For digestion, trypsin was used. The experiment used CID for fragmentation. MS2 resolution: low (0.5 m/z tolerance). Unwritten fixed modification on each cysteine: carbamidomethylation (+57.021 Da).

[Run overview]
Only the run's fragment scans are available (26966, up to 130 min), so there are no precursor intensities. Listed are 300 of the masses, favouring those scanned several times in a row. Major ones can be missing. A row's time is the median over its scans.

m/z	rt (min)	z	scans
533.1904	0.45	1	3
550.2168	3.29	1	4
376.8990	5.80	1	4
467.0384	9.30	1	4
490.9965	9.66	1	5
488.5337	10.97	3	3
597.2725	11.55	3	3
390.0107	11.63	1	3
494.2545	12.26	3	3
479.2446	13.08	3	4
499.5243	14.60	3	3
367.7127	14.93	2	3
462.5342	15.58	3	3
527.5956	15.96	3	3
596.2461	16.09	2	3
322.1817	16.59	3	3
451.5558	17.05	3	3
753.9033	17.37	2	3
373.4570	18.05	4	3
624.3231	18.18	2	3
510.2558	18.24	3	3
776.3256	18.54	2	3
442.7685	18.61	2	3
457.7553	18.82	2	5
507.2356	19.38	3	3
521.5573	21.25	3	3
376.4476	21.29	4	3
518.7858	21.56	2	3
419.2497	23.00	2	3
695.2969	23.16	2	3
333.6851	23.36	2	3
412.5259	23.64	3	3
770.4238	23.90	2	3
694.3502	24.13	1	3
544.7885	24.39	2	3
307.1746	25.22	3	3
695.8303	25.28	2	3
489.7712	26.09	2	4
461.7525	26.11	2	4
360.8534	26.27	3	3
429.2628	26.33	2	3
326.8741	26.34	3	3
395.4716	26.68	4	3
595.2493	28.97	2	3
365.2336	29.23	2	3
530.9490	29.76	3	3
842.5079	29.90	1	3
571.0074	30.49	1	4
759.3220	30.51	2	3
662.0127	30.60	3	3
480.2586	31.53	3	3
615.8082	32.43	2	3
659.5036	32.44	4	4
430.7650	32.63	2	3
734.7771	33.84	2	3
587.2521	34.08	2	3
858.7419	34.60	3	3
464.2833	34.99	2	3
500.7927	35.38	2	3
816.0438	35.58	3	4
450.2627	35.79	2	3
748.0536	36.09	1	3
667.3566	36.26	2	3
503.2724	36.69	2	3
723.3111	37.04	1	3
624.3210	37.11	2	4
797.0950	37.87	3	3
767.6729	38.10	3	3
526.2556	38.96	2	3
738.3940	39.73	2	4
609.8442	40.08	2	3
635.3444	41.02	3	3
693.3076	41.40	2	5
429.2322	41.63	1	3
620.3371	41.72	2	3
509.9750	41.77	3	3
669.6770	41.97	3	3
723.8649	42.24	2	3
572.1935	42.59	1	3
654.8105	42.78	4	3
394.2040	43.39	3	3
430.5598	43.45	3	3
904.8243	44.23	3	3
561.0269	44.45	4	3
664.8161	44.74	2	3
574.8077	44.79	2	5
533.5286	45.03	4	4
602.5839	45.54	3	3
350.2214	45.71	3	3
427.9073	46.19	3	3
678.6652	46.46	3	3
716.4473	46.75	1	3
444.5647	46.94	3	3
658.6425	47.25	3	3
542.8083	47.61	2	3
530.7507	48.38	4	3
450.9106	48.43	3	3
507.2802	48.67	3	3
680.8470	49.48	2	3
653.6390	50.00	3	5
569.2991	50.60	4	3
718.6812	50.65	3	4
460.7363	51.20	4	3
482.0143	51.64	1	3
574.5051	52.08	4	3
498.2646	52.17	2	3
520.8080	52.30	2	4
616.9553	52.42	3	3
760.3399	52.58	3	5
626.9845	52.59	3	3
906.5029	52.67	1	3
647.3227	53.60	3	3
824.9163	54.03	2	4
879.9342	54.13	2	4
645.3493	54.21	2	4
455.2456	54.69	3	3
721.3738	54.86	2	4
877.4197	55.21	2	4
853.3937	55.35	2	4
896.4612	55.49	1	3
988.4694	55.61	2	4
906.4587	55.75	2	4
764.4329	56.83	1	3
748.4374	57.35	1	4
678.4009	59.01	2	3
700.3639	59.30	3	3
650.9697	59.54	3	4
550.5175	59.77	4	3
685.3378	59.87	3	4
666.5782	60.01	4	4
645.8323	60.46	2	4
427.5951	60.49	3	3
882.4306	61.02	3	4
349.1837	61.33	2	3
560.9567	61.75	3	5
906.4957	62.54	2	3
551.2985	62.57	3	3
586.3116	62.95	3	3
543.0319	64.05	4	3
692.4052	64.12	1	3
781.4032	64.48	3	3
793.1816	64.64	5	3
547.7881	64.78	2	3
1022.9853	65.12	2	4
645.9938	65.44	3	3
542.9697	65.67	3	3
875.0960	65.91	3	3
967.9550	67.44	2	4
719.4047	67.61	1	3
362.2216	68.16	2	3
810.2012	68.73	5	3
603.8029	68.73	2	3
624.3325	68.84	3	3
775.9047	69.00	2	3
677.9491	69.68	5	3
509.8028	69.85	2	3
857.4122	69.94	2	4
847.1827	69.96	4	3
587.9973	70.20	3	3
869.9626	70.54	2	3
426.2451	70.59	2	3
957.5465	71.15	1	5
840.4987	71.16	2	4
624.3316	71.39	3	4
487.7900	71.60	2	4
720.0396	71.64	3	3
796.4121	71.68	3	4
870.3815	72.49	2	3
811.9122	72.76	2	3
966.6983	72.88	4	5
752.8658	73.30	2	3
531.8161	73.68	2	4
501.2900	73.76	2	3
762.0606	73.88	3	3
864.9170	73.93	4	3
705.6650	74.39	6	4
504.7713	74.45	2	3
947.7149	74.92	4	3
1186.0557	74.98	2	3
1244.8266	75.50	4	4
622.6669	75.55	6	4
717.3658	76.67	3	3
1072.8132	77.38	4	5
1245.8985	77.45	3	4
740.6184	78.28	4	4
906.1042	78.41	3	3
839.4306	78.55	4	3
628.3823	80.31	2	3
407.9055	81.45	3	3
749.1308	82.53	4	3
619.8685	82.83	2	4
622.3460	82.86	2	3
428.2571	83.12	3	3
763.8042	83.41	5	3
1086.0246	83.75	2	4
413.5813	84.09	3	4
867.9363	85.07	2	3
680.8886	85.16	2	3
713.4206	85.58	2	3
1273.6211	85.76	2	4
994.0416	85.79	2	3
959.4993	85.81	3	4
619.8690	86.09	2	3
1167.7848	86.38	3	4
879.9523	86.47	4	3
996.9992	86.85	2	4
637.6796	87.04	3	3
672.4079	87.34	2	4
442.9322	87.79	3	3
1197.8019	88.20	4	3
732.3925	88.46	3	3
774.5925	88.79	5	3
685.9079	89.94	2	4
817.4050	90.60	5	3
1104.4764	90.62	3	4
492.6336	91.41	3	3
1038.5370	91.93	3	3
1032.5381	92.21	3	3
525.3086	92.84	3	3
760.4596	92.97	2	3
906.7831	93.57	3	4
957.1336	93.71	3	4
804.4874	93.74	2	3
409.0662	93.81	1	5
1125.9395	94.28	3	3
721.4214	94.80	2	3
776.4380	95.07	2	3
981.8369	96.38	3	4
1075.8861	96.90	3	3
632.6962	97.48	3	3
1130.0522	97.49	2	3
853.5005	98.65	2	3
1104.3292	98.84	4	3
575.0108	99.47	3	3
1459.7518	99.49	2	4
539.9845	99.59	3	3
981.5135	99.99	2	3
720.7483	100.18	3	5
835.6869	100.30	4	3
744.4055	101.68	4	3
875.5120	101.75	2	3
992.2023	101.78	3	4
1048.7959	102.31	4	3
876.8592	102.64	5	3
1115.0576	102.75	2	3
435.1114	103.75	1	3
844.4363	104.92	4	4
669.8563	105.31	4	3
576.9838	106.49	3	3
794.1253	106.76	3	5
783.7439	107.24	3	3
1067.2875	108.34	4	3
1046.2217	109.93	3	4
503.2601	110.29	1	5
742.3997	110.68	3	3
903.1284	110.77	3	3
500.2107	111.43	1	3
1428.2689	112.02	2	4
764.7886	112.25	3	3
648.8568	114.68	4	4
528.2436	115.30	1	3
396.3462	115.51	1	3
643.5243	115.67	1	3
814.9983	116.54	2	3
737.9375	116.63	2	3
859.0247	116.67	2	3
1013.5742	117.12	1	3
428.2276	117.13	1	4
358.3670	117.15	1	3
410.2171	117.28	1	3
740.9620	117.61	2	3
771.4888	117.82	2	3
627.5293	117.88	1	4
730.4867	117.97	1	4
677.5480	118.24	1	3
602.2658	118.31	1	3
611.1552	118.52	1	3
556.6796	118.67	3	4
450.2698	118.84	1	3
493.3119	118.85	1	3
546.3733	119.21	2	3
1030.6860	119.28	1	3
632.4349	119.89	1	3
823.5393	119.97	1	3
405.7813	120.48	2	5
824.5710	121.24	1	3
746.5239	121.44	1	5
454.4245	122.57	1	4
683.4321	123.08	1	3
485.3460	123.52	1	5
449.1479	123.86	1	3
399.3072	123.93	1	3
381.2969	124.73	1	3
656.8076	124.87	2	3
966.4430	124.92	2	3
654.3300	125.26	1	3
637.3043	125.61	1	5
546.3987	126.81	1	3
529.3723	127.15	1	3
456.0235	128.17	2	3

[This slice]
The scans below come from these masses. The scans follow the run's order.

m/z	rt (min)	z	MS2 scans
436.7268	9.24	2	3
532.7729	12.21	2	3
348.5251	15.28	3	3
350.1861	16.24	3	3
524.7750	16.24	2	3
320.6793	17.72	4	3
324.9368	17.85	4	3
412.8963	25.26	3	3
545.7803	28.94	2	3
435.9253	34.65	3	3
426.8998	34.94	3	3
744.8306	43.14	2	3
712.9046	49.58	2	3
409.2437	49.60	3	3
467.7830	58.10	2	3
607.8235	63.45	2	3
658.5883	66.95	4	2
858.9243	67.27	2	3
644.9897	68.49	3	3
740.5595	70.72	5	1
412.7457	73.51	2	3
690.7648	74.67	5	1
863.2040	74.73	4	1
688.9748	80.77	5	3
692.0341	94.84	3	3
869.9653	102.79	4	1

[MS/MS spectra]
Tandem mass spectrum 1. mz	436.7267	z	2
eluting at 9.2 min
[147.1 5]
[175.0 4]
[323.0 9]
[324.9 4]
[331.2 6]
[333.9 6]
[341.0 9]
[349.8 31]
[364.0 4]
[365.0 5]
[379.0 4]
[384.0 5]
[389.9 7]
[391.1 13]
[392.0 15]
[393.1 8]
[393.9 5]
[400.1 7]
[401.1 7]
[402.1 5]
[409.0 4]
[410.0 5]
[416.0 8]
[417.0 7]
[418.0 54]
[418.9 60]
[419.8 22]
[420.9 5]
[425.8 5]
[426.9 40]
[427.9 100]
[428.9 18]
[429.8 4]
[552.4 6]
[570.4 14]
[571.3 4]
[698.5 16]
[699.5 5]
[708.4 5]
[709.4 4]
Peptide: not identified

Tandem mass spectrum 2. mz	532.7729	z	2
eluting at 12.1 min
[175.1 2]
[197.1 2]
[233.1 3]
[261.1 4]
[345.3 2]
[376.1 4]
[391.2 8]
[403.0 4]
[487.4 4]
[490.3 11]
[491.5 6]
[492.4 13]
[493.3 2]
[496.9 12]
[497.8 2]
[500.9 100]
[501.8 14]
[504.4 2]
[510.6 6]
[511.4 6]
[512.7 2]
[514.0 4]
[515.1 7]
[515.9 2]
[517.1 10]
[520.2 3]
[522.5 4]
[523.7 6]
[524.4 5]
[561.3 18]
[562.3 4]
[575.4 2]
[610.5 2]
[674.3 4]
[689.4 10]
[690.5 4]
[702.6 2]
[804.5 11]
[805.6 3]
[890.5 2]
Peptide: M(ox)LDKAVSER (confidence 0.99)
Assignments: 175.1 -> y1, 233.1 -> a2, 261.1 -> b2, 345.3 -> y6^2, 376.1 -> b3, 391.2 -> y3, 487.4 -> b4-17, 490.3 -> y4, 561.3 -> y5, 562.3 -> y5+i, 575.4 -> b5, 674.3 -> b6, 689.4 -> y6, 690.5 -> y6+i, 804.5 -> y7, 805.6 -> y7+i, 890.5 -> b8

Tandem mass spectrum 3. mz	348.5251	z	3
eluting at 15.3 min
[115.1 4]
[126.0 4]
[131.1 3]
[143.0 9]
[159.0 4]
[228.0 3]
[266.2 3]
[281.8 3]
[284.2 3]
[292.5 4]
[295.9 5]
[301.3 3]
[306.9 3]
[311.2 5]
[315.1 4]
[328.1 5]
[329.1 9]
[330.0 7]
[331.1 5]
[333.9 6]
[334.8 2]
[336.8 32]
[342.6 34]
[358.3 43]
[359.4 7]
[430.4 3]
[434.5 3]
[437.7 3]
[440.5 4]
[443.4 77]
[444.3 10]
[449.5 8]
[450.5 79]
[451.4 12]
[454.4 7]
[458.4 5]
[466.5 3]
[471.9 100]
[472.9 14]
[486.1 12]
Peptide: TGK(ac)GGFK(ac)HK (confidence 0.90)
Assignments: 143.0 -> y2^2, 284.2 -> y2, 329.1 -> b3, 342.6 -> p-18^3, 358.3 -> y6^2, 443.4 -> y7^2 or b5, 449.5 -> b8^2, 454.4 -> y3, 471.9 -> y8^2

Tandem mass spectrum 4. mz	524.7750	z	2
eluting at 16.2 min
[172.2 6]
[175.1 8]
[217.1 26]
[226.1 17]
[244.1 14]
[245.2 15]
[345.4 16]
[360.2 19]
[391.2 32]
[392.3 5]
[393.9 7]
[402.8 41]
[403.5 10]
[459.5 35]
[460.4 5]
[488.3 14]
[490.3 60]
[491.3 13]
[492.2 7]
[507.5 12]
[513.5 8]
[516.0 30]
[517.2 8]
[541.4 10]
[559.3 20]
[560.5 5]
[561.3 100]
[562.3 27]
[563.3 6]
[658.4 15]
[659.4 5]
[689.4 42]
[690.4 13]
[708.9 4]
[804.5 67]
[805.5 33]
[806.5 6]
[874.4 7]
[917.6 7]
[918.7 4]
Against scan 2, the neutral mass is about 16.00 Da lighter. Shared peaks include that scan's y1, y3, y4, y5, y6, y6^2 and y7. Moved by the same mass: that scan's b2 to 245.2, b3 to 360.2, b5 to 559.3, b6 to 658.4, b8 to 874.4.
Peptide: MLDKAVSER (confidence 0.99)
Assignments: 175.1 -> y1, 217.1 -> a2, 245.2 -> b2, 345.4 -> y6^2, 360.2 -> b3, 391.2 -> y3, 392.3 -> y3+i, 402.8 -> y7^2, 459.5 -> y8^2, 488.3 -> b4, 490.3 -> y4, 491.3 -> y4+i, 516.0 -> p-18^2, 541.4 -> b5-18, 559.3 -> b5, 561.3 -> y5, 562.3 -> y5+i, 658.4 -> b6, 659.4 -> b6+i, 689.4 -> y6, 690.4 -> y6+i, 804.5 -> y7, 805.5 -> y7+i, 874.4 -> b8, 917.6 -> y8, 918.7 -> y8+i

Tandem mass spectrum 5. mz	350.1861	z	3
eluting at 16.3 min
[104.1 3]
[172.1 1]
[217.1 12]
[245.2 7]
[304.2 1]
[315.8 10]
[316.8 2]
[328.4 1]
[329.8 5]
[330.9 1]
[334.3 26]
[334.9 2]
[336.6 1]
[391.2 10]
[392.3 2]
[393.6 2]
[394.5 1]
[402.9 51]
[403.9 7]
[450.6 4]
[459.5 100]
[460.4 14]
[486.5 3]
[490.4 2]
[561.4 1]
The same neutral mass as scan 4, in a different charge state and at about the same time. Recurring here: that scan's b2, y3, y5, y7^2 and y8^2.
Peptide: MLDKAVSER (confidence 0.99)
Assignments: 217.1 -> a2, 245.2 -> b2, 329.8 -> b6^2, 391.2 -> y3, 392.3 -> y3+i, 402.9 -> y7^2, 459.5 -> y8^2, 561.4 -> y5

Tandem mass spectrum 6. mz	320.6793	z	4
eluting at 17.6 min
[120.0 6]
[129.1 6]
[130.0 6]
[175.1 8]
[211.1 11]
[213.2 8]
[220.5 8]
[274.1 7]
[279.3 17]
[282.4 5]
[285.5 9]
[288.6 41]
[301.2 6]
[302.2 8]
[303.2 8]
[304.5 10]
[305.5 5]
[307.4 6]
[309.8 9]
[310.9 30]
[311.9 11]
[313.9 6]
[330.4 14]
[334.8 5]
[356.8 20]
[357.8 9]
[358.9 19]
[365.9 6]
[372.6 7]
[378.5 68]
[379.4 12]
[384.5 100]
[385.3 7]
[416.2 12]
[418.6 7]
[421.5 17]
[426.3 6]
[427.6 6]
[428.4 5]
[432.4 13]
Peptide: (pyro)-QTGRPHGFLRK (confidence 0.99)
Assignments: 120.0 -> imm(F), 310.9 -> y5^2, 356.8 -> y9^3, 416.2 -> y3, 426.3 -> b4

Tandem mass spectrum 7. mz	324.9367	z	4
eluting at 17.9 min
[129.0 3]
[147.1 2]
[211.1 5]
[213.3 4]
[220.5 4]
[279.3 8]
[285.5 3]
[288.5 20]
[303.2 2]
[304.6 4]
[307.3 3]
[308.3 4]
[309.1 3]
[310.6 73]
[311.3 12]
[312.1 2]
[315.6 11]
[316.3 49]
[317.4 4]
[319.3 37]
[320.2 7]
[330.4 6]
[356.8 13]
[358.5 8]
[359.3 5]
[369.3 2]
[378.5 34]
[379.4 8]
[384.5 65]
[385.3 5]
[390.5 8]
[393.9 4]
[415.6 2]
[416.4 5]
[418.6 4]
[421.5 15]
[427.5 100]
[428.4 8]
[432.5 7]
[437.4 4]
Compared with scan 6, this peptide measures about 17.03 Da heavier. The peaks in common include that scan's y3, y5^2 and y9^3.
Peptide: QTGRPHGFLRK (confidence 0.99)
Assignments: 147.1 -> y1, 303.2 -> y2, 310.6 -> y5^2, 356.8 -> y9^3, 390.5 -> y10^3, 416.4 -> y3, 427.5 -> y7^2

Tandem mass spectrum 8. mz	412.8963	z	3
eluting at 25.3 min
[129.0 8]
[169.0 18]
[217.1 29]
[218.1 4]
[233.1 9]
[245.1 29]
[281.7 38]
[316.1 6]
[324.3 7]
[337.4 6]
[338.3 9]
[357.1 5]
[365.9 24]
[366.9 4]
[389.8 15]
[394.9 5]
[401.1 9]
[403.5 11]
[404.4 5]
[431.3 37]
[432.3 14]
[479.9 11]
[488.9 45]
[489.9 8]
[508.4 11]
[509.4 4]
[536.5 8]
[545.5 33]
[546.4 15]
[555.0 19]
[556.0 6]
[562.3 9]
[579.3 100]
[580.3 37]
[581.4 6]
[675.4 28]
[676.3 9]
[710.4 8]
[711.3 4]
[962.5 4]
Peptide: FLREEMGVKK (confidence 0.99)
Assignments: 129.0 -> y1-18, 233.1 -> a2, 281.7 -> y5^2, 337.4 -> y6-18^2, 338.3 -> b5^2, 394.9 -> b6-18^2, 403.5 -> b6^2, 431.3 -> y4, 479.9 -> y8-18^2, 488.9 -> y8^2, 536.5 -> y9-18^2, 545.5 -> y9^2, 562.3 -> y5, 675.4 -> b5, 676.3 -> b5+i, 962.5 -> b8

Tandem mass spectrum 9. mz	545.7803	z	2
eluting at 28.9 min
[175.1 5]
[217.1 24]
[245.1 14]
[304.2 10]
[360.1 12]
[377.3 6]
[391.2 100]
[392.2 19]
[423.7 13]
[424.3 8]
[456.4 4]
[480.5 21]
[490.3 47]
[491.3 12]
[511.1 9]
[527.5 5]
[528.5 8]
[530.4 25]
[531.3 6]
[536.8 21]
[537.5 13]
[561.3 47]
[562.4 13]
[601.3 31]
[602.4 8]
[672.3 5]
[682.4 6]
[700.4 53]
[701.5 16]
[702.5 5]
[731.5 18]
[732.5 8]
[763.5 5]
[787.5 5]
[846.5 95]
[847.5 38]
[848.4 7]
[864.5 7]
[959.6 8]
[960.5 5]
Against scan 5, the neutral mass is about 42.01 Da heavier. The peaks in common include that scan's b2, y3 and y5. Shifted by that mass, divided by the ion's charge: scan 5's y7^2 to 423.7, y8^2 to 480.5.
Peptide: MLDK(ac)AVSER (confidence 0.99)
Assignments: 175.1 -> y1, 217.1 -> a2, 245.1 -> b2, 304.2 -> y2, 360.1 -> b3, 391.2 -> y3, 392.2 -> y3+i, 423.7 -> y7^2, 480.5 -> y8^2, 490.3 -> y4, 491.3 -> y4+i, 530.4 -> b4, 531.3 -> b4+i, 536.8 -> p-18^2, 561.3 -> y5, 562.4 -> y5+i, 601.3 -> b5, 602.4 -> b5+i, 682.4 -> b6-18, 700.4 -> b6, 701.5 -> b6+i, 731.5 -> y6, 732.5 -> y6+i, 787.5 -> b7, 846.5 -> y7, 847.5 -> y7+i, 959.6 -> y8, 960.5 -> y8+i

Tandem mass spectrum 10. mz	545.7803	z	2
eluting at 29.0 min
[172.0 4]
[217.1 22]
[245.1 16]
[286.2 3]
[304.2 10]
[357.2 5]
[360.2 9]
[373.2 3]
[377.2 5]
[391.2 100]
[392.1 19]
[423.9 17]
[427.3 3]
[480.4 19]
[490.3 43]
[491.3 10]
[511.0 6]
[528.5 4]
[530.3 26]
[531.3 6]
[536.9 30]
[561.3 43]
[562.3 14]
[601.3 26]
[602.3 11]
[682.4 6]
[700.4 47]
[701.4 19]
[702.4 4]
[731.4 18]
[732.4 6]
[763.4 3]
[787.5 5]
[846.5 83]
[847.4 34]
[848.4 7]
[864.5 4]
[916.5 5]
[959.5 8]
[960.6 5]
Same precursor as scan 9 and at about the same time. Recurring here: that scan's y3, y4, y5, y6, y7, y7^2, y8 and y8^2.
Peptide: MLDK(ac)AVSER (confidence 0.99)
Assignments: 217.1 -> a2, 245.1 -> b2, 286.2 -> y2-18, 304.2 -> y2, 357.2 -> y6-18^2, 360.2 -> b3, 373.2 -> y3-18, 391.2 -> y3, 392.1 -> y3+i, 423.9 -> y7^2, 480.4 -> y8^2, 490.3 -> y4, 491.3 -> y4+i, 530.3 -> b4, 531.3 -> b4+i, 536.9 -> p-18^2, 561.3 -> y5, 562.3 -> y5+i, 601.3 -> b5, 602.3 -> b5+i, 682.4 -> b6-18, 700.4 -> b6, 701.4 -> b6+i, 731.4 -> y6, 732.4 -> y6+i, 787.5 -> b7, 846.5 -> y7, 847.4 -> y7+i, 916.5 -> b8, 959.5 -> y8, 960.6 -> y8+i

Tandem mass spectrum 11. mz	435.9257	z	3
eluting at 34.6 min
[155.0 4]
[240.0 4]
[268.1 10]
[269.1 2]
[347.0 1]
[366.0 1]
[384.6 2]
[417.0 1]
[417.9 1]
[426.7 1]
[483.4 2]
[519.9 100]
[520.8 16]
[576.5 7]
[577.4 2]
Peptide: GPIPLPTRK(ac)ER (confidence 0.90)
Assignments: 155.0 -> b2, 268.1 -> b3, 384.6 -> y9^3, 519.9 -> y8^2, 576.5 -> y9^2

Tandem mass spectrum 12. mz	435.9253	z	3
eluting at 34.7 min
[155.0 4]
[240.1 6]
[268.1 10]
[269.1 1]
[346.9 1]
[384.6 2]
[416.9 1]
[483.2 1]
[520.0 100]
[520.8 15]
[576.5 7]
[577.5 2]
Same precursor as scan 11 and at about the same time. The peaks in common include that scan's b2, b3, y8^2, y9^2 and y9^3.
Peptide: GPIPLPTRK(ac)ER (confidence 0.90)
Assignments: 155.0 -> b2, 268.1 -> b3, 384.6 -> y9^3, 520.0 -> y8^2, 576.5 -> y9^2

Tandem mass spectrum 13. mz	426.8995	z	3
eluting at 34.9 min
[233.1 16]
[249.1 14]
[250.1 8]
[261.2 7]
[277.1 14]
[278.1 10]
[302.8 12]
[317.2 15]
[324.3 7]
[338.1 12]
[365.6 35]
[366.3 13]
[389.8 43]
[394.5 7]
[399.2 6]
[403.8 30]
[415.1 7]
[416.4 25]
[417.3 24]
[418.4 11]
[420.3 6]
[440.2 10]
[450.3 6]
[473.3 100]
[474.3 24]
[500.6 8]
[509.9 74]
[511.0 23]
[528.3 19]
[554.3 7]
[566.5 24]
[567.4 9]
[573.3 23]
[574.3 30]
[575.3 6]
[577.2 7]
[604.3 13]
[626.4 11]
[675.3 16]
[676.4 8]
Against scan 8, this peptide measures about 42.01 Da heavier. Recurring here: scan 8's b5, b5^2 and b6^2. Shifted by that mass, divided by the ion's charge: that scan's y4 to 473.3, y5 to 604.3, y5^2 to 302.8, y8^2 to 509.9, y9^2 to 566.5.
Peptide: FLREEMGVK(ac)K (confidence 0.95)
Assignments: 233.1 -> a2, 261.2 -> b2, 302.8 -> y5^2, 317.2 -> y2, 338.1 -> b5^2, 403.8 -> b6^2, 416.4 -> y3, 473.3 -> y4, 474.3 -> y4+i, 509.9 -> y8^2, 528.3 -> b4-18, 566.5 -> y9^2, 604.3 -> y5, 675.3 -> b5, 676.4 -> b5+i

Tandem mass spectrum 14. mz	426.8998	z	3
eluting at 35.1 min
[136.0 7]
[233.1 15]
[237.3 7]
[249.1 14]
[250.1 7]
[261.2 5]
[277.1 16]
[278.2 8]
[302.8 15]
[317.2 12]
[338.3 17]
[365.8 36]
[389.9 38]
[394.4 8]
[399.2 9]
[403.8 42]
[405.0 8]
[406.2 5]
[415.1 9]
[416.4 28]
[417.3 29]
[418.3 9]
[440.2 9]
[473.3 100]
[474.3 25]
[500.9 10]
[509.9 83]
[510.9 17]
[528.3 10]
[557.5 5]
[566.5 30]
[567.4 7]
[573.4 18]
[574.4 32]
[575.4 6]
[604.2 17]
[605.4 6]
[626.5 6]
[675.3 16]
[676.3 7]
The same precursor as scan 13 and at about the same time. Shared peaks include that scan's b5^2, b6^2, y2, y4, y5, y5^2, y8^2 and y9^2.
Peptide: FLREEMGVK(ac)K (confidence 0.95)
Assignments: 233.1 -> a2, 237.3 -> y4^2, 261.2 -> b2, 302.8 -> y5^2, 317.2 -> y2, 338.3 -> b5^2, 399.2 -> b3-18 or y3-17, 403.8 -> b6^2, 417.3 -> b3, 418.3 -> b3+i, 473.3 -> y4, 474.3 -> y4+i, 500.9 -> y8-18^2, 509.9 -> y8^2, 528.3 -> b4-18, 557.5 -> y9-18^2, 566.5 -> y9^2, 604.2 -> y5, 605.4 -> y5+i, 675.3 -> b5, 676.3 -> b5+i

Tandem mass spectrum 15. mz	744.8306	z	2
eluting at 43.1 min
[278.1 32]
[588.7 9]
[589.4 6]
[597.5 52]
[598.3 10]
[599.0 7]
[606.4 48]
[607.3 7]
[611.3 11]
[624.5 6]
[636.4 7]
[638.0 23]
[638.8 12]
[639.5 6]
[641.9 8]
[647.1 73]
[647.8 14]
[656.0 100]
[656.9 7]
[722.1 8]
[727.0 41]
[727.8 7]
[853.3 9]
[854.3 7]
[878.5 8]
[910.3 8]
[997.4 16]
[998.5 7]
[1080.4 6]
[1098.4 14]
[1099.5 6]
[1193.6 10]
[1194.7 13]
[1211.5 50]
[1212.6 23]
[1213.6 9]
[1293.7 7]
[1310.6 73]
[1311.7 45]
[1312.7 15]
Peptide: DLHNMQNGSTLVC (confidence 0.99)
Assignments: 278.1 -> y2, 606.4 -> b11^2, 611.3 -> b5, 636.4 -> y6, 656.0 -> b12^2, 853.3 -> b7, 878.5 -> y8, 910.3 -> b8, 997.4 -> b9, 998.5 -> b9+i, 1080.4 -> b10-18, 1098.4 -> b10, 1099.5 -> b10+i, 1193.6 -> b11-18, 1211.5 -> b11, 1212.6 -> b11+i, 1293.7 -> b12-17, 1310.6 -> b12, 1311.7 -> b12+i

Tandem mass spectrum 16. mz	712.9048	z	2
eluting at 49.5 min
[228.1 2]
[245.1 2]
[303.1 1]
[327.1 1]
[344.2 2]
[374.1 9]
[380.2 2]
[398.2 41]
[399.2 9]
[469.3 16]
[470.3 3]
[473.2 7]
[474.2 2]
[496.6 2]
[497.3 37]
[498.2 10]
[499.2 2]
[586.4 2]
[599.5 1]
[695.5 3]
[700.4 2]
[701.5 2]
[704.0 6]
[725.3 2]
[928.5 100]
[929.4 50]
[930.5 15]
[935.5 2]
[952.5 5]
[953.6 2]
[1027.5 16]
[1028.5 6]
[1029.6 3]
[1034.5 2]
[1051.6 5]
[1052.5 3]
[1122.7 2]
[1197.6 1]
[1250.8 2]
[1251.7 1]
Peptide: K(ac)GK(ac)VPMNIVAQR (confidence 0.90)
Assignments: 228.1 -> b2, 303.1 -> y2, 374.1 -> y3, 380.2 -> b3-18, 398.2 -> b3, 399.2 -> b3+i, 469.3 -> a4, 473.2 -> y4, 474.2 -> y4+i, 497.3 -> b4, 498.2 -> b4+i, 586.4 -> y5, 700.4 -> y6, 704.0 -> p-18^2, 725.3 -> b6, 928.5 -> y8, 929.4 -> y8+i, 952.5 -> b8, 953.6 -> b8+i, 1027.5 -> y9, 1028.5 -> y9+i, 1034.5 -> b9-17, 1051.6 -> b9, 1052.5 -> b9+i, 1122.7 -> b10

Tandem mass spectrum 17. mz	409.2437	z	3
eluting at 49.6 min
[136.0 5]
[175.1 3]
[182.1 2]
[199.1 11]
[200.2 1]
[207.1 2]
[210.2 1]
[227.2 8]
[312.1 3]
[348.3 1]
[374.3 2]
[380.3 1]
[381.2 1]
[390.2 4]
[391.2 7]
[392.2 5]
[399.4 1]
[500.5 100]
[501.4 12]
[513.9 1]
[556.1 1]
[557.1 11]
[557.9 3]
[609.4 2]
Peptide: LIGYLEYVKK (confidence 0.80)
Assignments: 136.0 -> imm(Y), 199.1 -> a2, 227.2 -> b2, 390.2 -> y6^2, 500.5 -> y8^2, 557.1 -> y9^2

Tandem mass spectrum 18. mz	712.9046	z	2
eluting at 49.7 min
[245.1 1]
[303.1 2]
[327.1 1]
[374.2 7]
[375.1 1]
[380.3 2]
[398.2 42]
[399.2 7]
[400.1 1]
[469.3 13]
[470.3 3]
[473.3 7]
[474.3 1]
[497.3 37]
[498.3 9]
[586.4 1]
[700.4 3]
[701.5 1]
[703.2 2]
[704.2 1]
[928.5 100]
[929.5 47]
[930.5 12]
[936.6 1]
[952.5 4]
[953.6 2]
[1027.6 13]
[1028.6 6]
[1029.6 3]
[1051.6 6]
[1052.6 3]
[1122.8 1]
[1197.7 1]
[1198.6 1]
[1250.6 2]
The same precursor as scan 16 and at about the same time. Shared peaks include that scan's b9, y2, y3, y4, y5, y6, y8 and y9.
Peptide: K(ac)GK(ac)VPMNIVAQR (confidence 0.90)
Assignments: 303.1 -> y2, 374.2 -> y3, 375.1 -> y3+i, 398.2 -> b3, 399.2 -> b3+i, 469.3 -> a4, 473.3 -> y4, 474.3 -> y4+i, 497.3 -> b4, 498.3 -> b4+i, 586.4 -> y5, 700.4 -> y6, 701.5 -> y6+i, 928.5 -> y8, 929.5 -> y8+i, 952.5 -> b8, 953.6 -> b8+i, 1027.6 -> y9, 1028.6 -> y9+i, 1051.6 -> b9, 1052.6 -> b9+i, 1250.6 -> b11

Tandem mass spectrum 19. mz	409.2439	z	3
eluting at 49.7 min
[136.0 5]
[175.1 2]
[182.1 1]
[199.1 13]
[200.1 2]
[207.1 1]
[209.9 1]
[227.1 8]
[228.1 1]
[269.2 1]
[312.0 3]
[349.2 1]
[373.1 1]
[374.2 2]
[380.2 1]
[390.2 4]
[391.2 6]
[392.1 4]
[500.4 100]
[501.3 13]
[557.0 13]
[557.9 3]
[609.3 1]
Peptide: LIGYLEYVKK (confidence 0.99)
Assignments: 136.0 -> imm(Y), 199.1 -> a2, 227.1 -> b2, 390.2 -> y6^2, 500.4 -> y8^2, 557.0 -> y9^2

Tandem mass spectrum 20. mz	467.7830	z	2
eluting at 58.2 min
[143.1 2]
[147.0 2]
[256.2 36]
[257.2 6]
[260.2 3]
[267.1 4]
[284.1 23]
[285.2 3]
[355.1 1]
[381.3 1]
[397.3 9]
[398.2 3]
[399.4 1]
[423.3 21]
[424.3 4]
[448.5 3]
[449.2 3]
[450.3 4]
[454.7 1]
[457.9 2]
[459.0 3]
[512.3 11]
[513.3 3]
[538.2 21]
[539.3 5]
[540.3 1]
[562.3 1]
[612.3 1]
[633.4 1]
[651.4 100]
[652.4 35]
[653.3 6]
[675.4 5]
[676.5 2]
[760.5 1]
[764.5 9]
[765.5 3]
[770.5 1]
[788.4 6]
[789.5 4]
Peptide: K(ac)LLDYLK (confidence 0.98)
Assignments: 143.1 -> a1, 256.2 -> a2, 260.2 -> y2, 267.1 -> b2-17, 284.1 -> b2, 397.3 -> b3, 398.2 -> b3+i, 423.3 -> y3, 424.3 -> y3+i, 512.3 -> b4, 513.3 -> b4+i, 538.2 -> y4, 539.3 -> y4+i, 633.4 -> y5-18, 651.4 -> y5, 652.4 -> y5+i, 675.4 -> b5, 676.5 -> b5+i, 764.5 -> y6, 765.5 -> y6+i, 770.5 -> b6-18, 788.4 -> b6, 789.5 -> b6+i

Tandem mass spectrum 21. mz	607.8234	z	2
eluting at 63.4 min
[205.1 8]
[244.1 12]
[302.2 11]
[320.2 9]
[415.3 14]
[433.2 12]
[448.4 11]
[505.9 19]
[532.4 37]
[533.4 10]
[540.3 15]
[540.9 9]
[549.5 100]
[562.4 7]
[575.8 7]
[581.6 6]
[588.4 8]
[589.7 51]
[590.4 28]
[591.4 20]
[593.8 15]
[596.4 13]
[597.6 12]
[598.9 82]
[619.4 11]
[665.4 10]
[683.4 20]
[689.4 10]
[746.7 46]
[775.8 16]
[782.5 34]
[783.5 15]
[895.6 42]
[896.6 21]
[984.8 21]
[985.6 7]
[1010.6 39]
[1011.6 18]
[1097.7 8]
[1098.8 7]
Peptide: RVYISYLDSV (confidence 0.99)
Assignments: 205.1 -> y2, 302.2 -> y3-18, 320.2 -> y3, 415.3 -> y4-18, 433.2 -> y4, 448.4 -> b7^2, 505.9 -> b8^2, 532.4 -> b4, 533.4 -> b4+i, 549.5 -> b9^2, 596.4 -> y5, 598.9 -> p-18^2, 619.4 -> b5, 665.4 -> y6-18, 683.4 -> y6, 782.5 -> b6, 783.5 -> b6+i, 895.6 -> b7, 896.6 -> b7+i, 1010.6 -> b8, 1011.6 -> b8+i, 1097.7 -> b9, 1098.8 -> b9+i

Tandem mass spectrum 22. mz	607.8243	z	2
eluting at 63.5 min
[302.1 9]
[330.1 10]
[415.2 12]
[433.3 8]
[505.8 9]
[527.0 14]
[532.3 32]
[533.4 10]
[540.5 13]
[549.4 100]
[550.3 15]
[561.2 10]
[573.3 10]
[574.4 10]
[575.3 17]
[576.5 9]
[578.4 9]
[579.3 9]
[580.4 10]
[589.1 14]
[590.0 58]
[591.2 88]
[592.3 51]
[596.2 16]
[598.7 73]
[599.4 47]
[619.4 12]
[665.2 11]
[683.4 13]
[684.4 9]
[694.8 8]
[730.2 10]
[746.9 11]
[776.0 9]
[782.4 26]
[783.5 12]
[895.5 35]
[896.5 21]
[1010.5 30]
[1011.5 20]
Same precursor as scan 21 and at about the same time. Shared peaks include that scan's b5, b6, b7, b8, b9^2, y4, y5 and y6.
Peptide: RVYISYLDSV (confidence 0.99)
Assignments: 302.1 -> y3-18, 415.2 -> y4-18, 433.3 -> y4, 532.3 -> b4, 533.4 -> b4+i, 549.4 -> b9^2, 596.2 -> y5, 598.7 -> p-18^2, 619.4 -> b5, 683.4 -> y6, 782.4 -> b6, 783.5 -> b6+i, 895.5 -> b7, 896.5 -> b7+i, 1010.5 -> b8, 1011.5 -> b8+i

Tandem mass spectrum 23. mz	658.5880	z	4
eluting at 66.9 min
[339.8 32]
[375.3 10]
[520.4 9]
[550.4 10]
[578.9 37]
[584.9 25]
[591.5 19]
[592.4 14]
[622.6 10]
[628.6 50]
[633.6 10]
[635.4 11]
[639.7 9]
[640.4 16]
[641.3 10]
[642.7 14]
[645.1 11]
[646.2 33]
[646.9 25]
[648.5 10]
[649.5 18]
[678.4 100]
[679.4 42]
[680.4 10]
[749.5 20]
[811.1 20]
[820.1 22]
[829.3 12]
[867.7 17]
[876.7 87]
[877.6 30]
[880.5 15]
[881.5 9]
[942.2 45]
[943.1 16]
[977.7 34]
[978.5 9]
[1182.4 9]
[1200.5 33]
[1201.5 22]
Peptide: EEEKLESHLQNLSTLMAPTYK(ac)K (confidence 0.75); EEEKLESHLQNLSTLMAPTYKK(ac) (confidence 0.15)
Localization is not certain.
Assignments for the first candidate: 339.8 -> y5^2, 375.3 -> y6^2, 584.9 -> b15^3, 591.5 -> y10^2, 628.6 -> b16^3, 678.4 -> y5, 679.4 -> y5+i, 749.5 -> y6, 811.1 -> b14-18^2, 820.1 -> b14^2, 867.7 -> b15-18^2, 876.7 -> b15^2, 880.5 -> y7, 881.5 -> y7+i, 942.2 -> b16^2, 977.7 -> b17^2

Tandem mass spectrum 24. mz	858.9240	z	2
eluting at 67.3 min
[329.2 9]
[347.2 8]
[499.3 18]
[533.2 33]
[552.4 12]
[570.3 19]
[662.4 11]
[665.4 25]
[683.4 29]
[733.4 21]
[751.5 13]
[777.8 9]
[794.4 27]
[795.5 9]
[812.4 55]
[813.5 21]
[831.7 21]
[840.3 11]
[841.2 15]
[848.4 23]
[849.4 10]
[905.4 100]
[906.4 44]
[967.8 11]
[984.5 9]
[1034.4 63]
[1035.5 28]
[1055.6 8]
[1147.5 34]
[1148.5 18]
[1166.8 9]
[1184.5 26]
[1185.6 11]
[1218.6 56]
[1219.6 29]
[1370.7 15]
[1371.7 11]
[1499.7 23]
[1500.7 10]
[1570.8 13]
Peptide: GSALK(ac)ALEGDAEWEAK (confidence 0.99)
Assignments: 329.2 -> b4, 347.2 -> y3, 499.3 -> b5, 533.2 -> y4, 552.4 -> b6-18, 570.3 -> b6, 662.4 -> y5, 665.4 -> b7-18, 683.4 -> b7, 733.4 -> y6, 751.5 -> y13^2, 794.4 -> b8-18, 812.4 -> b8, 813.5 -> b8+i, 848.4 -> y7, 849.4 -> y7+i, 905.4 -> y8, 906.4 -> y8+i, 984.5 -> b10, 1034.4 -> y9, 1035.5 -> y9+i, 1055.6 -> b11, 1147.5 -> y10, 1148.5 -> y10+i, 1184.5 -> b12, 1185.6 -> b12+i, 1218.6 -> y11, 1219.6 -> y11+i, 1370.7 -> b13, 1371.7 -> b13+i, 1499.7 -> b14, 1500.7 -> b14+i, 1570.8 -> b15

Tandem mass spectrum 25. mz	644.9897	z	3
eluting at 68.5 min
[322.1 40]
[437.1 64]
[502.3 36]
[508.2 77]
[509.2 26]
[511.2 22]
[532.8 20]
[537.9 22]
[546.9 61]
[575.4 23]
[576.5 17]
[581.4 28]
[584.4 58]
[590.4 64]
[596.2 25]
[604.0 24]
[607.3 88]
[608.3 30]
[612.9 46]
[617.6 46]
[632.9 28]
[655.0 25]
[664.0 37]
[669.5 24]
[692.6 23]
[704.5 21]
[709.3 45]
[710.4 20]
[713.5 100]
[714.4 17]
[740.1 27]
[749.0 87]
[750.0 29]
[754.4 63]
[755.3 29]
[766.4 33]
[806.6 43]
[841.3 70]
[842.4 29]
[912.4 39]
Peptide: SHNSGIIGPSAASFVADFR (confidence 0.99)
Assignments: 322.1 -> y2, 437.1 -> y3, 508.2 -> y4, 509.2 -> y4+i, 511.2 -> b11^2, 537.9 -> b12-18^2, 546.9 -> b12^2, 575.4 -> y11-18^2, 581.4 -> b13-18^2, 584.4 -> y11^2, 590.4 -> b13^2, 596.2 -> b6, 604.0 -> y12-18^2, 607.3 -> y5, 608.3 -> y5+i, 612.9 -> y12^2, 655.0 -> b14-18^2, 664.0 -> b14^2, 669.5 -> y13^2, 704.5 -> b15-18^2, 709.3 -> b7, 710.4 -> b7+i, 713.5 -> b15^2, 749.0 -> b16^2, 754.4 -> y6, 755.3 -> y6+i, 766.4 -> b8, 806.6 -> b17^2, 841.3 -> y7, 842.4 -> y7+i, 912.4 -> y8

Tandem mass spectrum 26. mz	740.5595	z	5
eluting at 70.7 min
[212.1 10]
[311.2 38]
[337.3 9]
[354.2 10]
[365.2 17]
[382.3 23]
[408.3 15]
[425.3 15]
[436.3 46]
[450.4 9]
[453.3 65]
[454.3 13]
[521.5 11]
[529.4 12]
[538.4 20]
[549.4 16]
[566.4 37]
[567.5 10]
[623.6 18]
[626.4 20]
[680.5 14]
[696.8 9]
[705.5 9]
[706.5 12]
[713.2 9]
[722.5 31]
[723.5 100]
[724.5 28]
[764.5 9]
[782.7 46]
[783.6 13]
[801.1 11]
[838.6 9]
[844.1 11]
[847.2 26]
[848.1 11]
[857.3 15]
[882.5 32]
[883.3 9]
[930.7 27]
Peptide: IATHILDYQDEGKVEFFEGNFTEYEEYKKR (confidence 0.90)
Assignments: 212.1 -> b4^2, 623.6 -> y9^2, 696.8 -> y10^2, 706.5 -> y5-17 or y16^3, 723.5 -> y5, 724.5 -> y5+i, 764.5 -> b7, 782.7 -> y12^2, 857.3 -> b15^2, 882.5 -> y21^3, 930.7 -> b16^2

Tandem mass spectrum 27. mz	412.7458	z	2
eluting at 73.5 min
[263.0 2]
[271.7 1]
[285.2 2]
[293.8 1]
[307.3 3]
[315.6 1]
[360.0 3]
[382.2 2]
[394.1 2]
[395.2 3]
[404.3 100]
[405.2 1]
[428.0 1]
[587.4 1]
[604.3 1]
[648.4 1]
Peptide: unassigned

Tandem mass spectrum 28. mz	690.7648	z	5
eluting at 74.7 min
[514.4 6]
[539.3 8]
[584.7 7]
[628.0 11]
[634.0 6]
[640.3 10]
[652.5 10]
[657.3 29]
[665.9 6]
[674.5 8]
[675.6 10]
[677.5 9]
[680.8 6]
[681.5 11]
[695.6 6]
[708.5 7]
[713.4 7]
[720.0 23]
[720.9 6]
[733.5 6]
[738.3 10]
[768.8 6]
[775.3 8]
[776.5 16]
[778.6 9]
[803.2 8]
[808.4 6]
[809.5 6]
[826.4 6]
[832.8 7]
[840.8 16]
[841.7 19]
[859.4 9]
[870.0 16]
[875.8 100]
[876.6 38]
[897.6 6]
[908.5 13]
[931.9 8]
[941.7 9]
Peptide: QLLEQTLPAIKHGNILEIAQRENEATCFGR (confidence 0.90)
Assignments: 539.3 -> y4, 640.3 -> y5, 713.4 -> b6, 720.0 -> y12^2, 808.4 -> b7-18, 826.4 -> b7, 875.8 -> y23^3, 897.6 -> y15^2

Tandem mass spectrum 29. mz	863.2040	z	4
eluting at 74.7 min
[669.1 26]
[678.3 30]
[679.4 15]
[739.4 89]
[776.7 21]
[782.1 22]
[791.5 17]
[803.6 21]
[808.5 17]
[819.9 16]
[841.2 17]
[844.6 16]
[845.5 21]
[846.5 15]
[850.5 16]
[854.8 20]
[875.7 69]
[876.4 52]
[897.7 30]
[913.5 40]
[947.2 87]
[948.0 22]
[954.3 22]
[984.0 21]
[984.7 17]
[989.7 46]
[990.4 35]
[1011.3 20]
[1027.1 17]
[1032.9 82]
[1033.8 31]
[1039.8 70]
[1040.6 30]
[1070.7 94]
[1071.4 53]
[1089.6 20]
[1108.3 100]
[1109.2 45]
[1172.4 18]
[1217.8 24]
Peptide: QLLEQTLPAIKHGNILEIAQRENEATCFGR (confidence 0.99)
Assignments: 739.4 -> y19^3, 782.1 -> y20^3, 808.5 -> b7-18, 875.7 -> y23^3, 897.7 -> y15^2, 913.5 -> y24^3, 954.3 -> y8 or y16^2, 989.7 -> y26^3, 1011.3 -> y17^2, 1039.8 -> y18^2, 1089.6 -> b10-18, 1108.3 -> y19^2 or y29^3, 1172.4 -> y20^2, 1217.8 -> b11-18

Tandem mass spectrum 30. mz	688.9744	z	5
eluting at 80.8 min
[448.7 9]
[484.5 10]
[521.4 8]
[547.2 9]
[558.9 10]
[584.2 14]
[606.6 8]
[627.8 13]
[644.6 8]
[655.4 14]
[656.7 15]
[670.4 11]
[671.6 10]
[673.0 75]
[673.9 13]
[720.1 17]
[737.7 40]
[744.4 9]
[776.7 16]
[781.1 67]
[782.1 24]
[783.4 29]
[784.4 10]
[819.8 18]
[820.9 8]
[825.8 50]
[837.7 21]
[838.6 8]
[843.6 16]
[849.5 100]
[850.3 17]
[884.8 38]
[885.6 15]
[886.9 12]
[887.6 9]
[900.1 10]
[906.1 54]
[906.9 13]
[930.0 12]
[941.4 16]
Peptide: SKAILAAAGIAEDVKISELSEGQIDTLRDEVAK (confidence 0.99)
Assignments: 448.7 -> b10^2, 484.5 -> b11^2, 584.2 -> b6, 606.6 -> b13^2, 655.4 -> b7, 673.0 -> y12^2, 720.1 -> b15^2, 781.1 -> y14^2, 783.4 -> b9, 784.4 -> b9+i, 825.8 -> y22^3, 849.5 -> y23^3, 884.8 -> b18^2, 886.9 -> y24^3, 906.1 -> y25^3

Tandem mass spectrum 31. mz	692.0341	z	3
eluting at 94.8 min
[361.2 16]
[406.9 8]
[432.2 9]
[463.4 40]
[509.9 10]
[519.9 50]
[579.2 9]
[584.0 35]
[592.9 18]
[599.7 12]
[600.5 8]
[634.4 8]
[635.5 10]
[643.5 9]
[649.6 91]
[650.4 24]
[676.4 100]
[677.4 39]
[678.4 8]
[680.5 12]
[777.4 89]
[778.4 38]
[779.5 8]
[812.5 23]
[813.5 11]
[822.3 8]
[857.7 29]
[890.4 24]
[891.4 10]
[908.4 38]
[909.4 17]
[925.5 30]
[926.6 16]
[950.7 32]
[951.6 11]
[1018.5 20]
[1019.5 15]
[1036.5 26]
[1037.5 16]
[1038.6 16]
Peptide: LRGDEAVALLQMTPFAWR (confidence 0.99)
Assignments: 361.2 -> y2, 406.9 -> b8^2, 432.2 -> y3, 463.4 -> b9^2, 519.9 -> b10^2, 579.2 -> y4, 584.0 -> b11^2, 649.6 -> b12^2, 676.4 -> y5, 677.4 -> y5+i, 777.4 -> y6, 778.4 -> y6+i, 812.5 -> b8, 813.5 -> b8+i, 822.3 -> b15^2, 857.7 -> b16^2, 890.4 -> y7-18, 908.4 -> y7, 909.4 -> y7+i, 925.5 -> b9, 926.6 -> b9+i, 950.7 -> b17^2, 1018.5 -> y8-18, 1019.5 -> y8-18+i, 1036.5 -> y8, 1037.5 -> y8+i

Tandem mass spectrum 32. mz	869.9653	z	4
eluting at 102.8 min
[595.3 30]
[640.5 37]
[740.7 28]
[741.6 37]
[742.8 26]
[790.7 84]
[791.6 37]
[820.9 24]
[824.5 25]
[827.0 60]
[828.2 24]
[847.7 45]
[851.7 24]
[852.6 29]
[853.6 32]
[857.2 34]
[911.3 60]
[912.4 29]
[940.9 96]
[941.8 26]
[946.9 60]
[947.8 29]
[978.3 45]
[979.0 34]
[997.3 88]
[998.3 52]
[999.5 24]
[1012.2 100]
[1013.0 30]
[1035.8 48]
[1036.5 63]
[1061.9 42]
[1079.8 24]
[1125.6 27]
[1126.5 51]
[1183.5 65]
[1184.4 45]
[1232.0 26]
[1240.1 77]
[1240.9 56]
Peptide: LGAMATINQVIDQETAQLVAEEMGHK(ac)VILRR (confidence 0.99)
Assignments: 790.7 -> y13^2, 827.0 -> y21^3, 911.3 -> y15^2, 946.9 -> y16^2, 978.3 -> y25^3, 997.3 -> y17^2, 999.5 -> b10, 1012.2 -> y26^3 or b28^3, 1035.8 -> y27^3, 1061.9 -> y18^2, 1125.6 -> y19^2, 1183.5 -> y20^2, 1240.1 -> y21^2

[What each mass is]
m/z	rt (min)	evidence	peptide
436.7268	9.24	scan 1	unknown
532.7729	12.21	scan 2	M(ox)LDKAVSER
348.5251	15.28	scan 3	TGK(ac)GGFK(ac)HK
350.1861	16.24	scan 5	MLDKAVSER
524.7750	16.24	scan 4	MLDKAVSER
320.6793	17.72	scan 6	(pyro)-QTGRPHGFLRK
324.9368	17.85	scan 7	QTGRPHGFLRK
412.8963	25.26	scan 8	FLREEMGVKK
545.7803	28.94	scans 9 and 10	MLDK(ac)AVSER
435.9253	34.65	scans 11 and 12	GPIPLPTRK(ac)ER
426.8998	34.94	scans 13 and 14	FLREEMGVK(ac)K
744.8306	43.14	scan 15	DLHNMQNGSTLVC
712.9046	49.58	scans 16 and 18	K(ac)GK(ac)VPMNIVAQR
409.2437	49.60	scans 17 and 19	LIGYLEYVKK
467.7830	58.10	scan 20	K(ac)LLDYLK
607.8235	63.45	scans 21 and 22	RVYISYLDSV
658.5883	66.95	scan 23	EEEKLESHLQNLSTLMAPTYK(ac)K (site uncertain)
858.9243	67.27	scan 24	GSALK(ac)ALEGDAEWEAK
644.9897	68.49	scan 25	SHNSGIIGPSAASFVADFR
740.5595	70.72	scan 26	IATHILDYQDEGKVEFFEGNFTEYEEYKKR
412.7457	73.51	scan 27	unknown
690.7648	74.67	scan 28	QLLEQTLPAIKHGNILEIAQRENEATCFGR
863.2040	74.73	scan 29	QLLEQTLPAIKHGNILEIAQRENEATCFGR
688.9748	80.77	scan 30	SKAILAAAGIAEDVKISELSEGQIDTLRDEVAK
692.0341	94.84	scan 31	LRGDEAVALLQMTPFAWR
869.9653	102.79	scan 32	LGAMATINQVIDQETAQLVAEEMGHK(ac)VILRR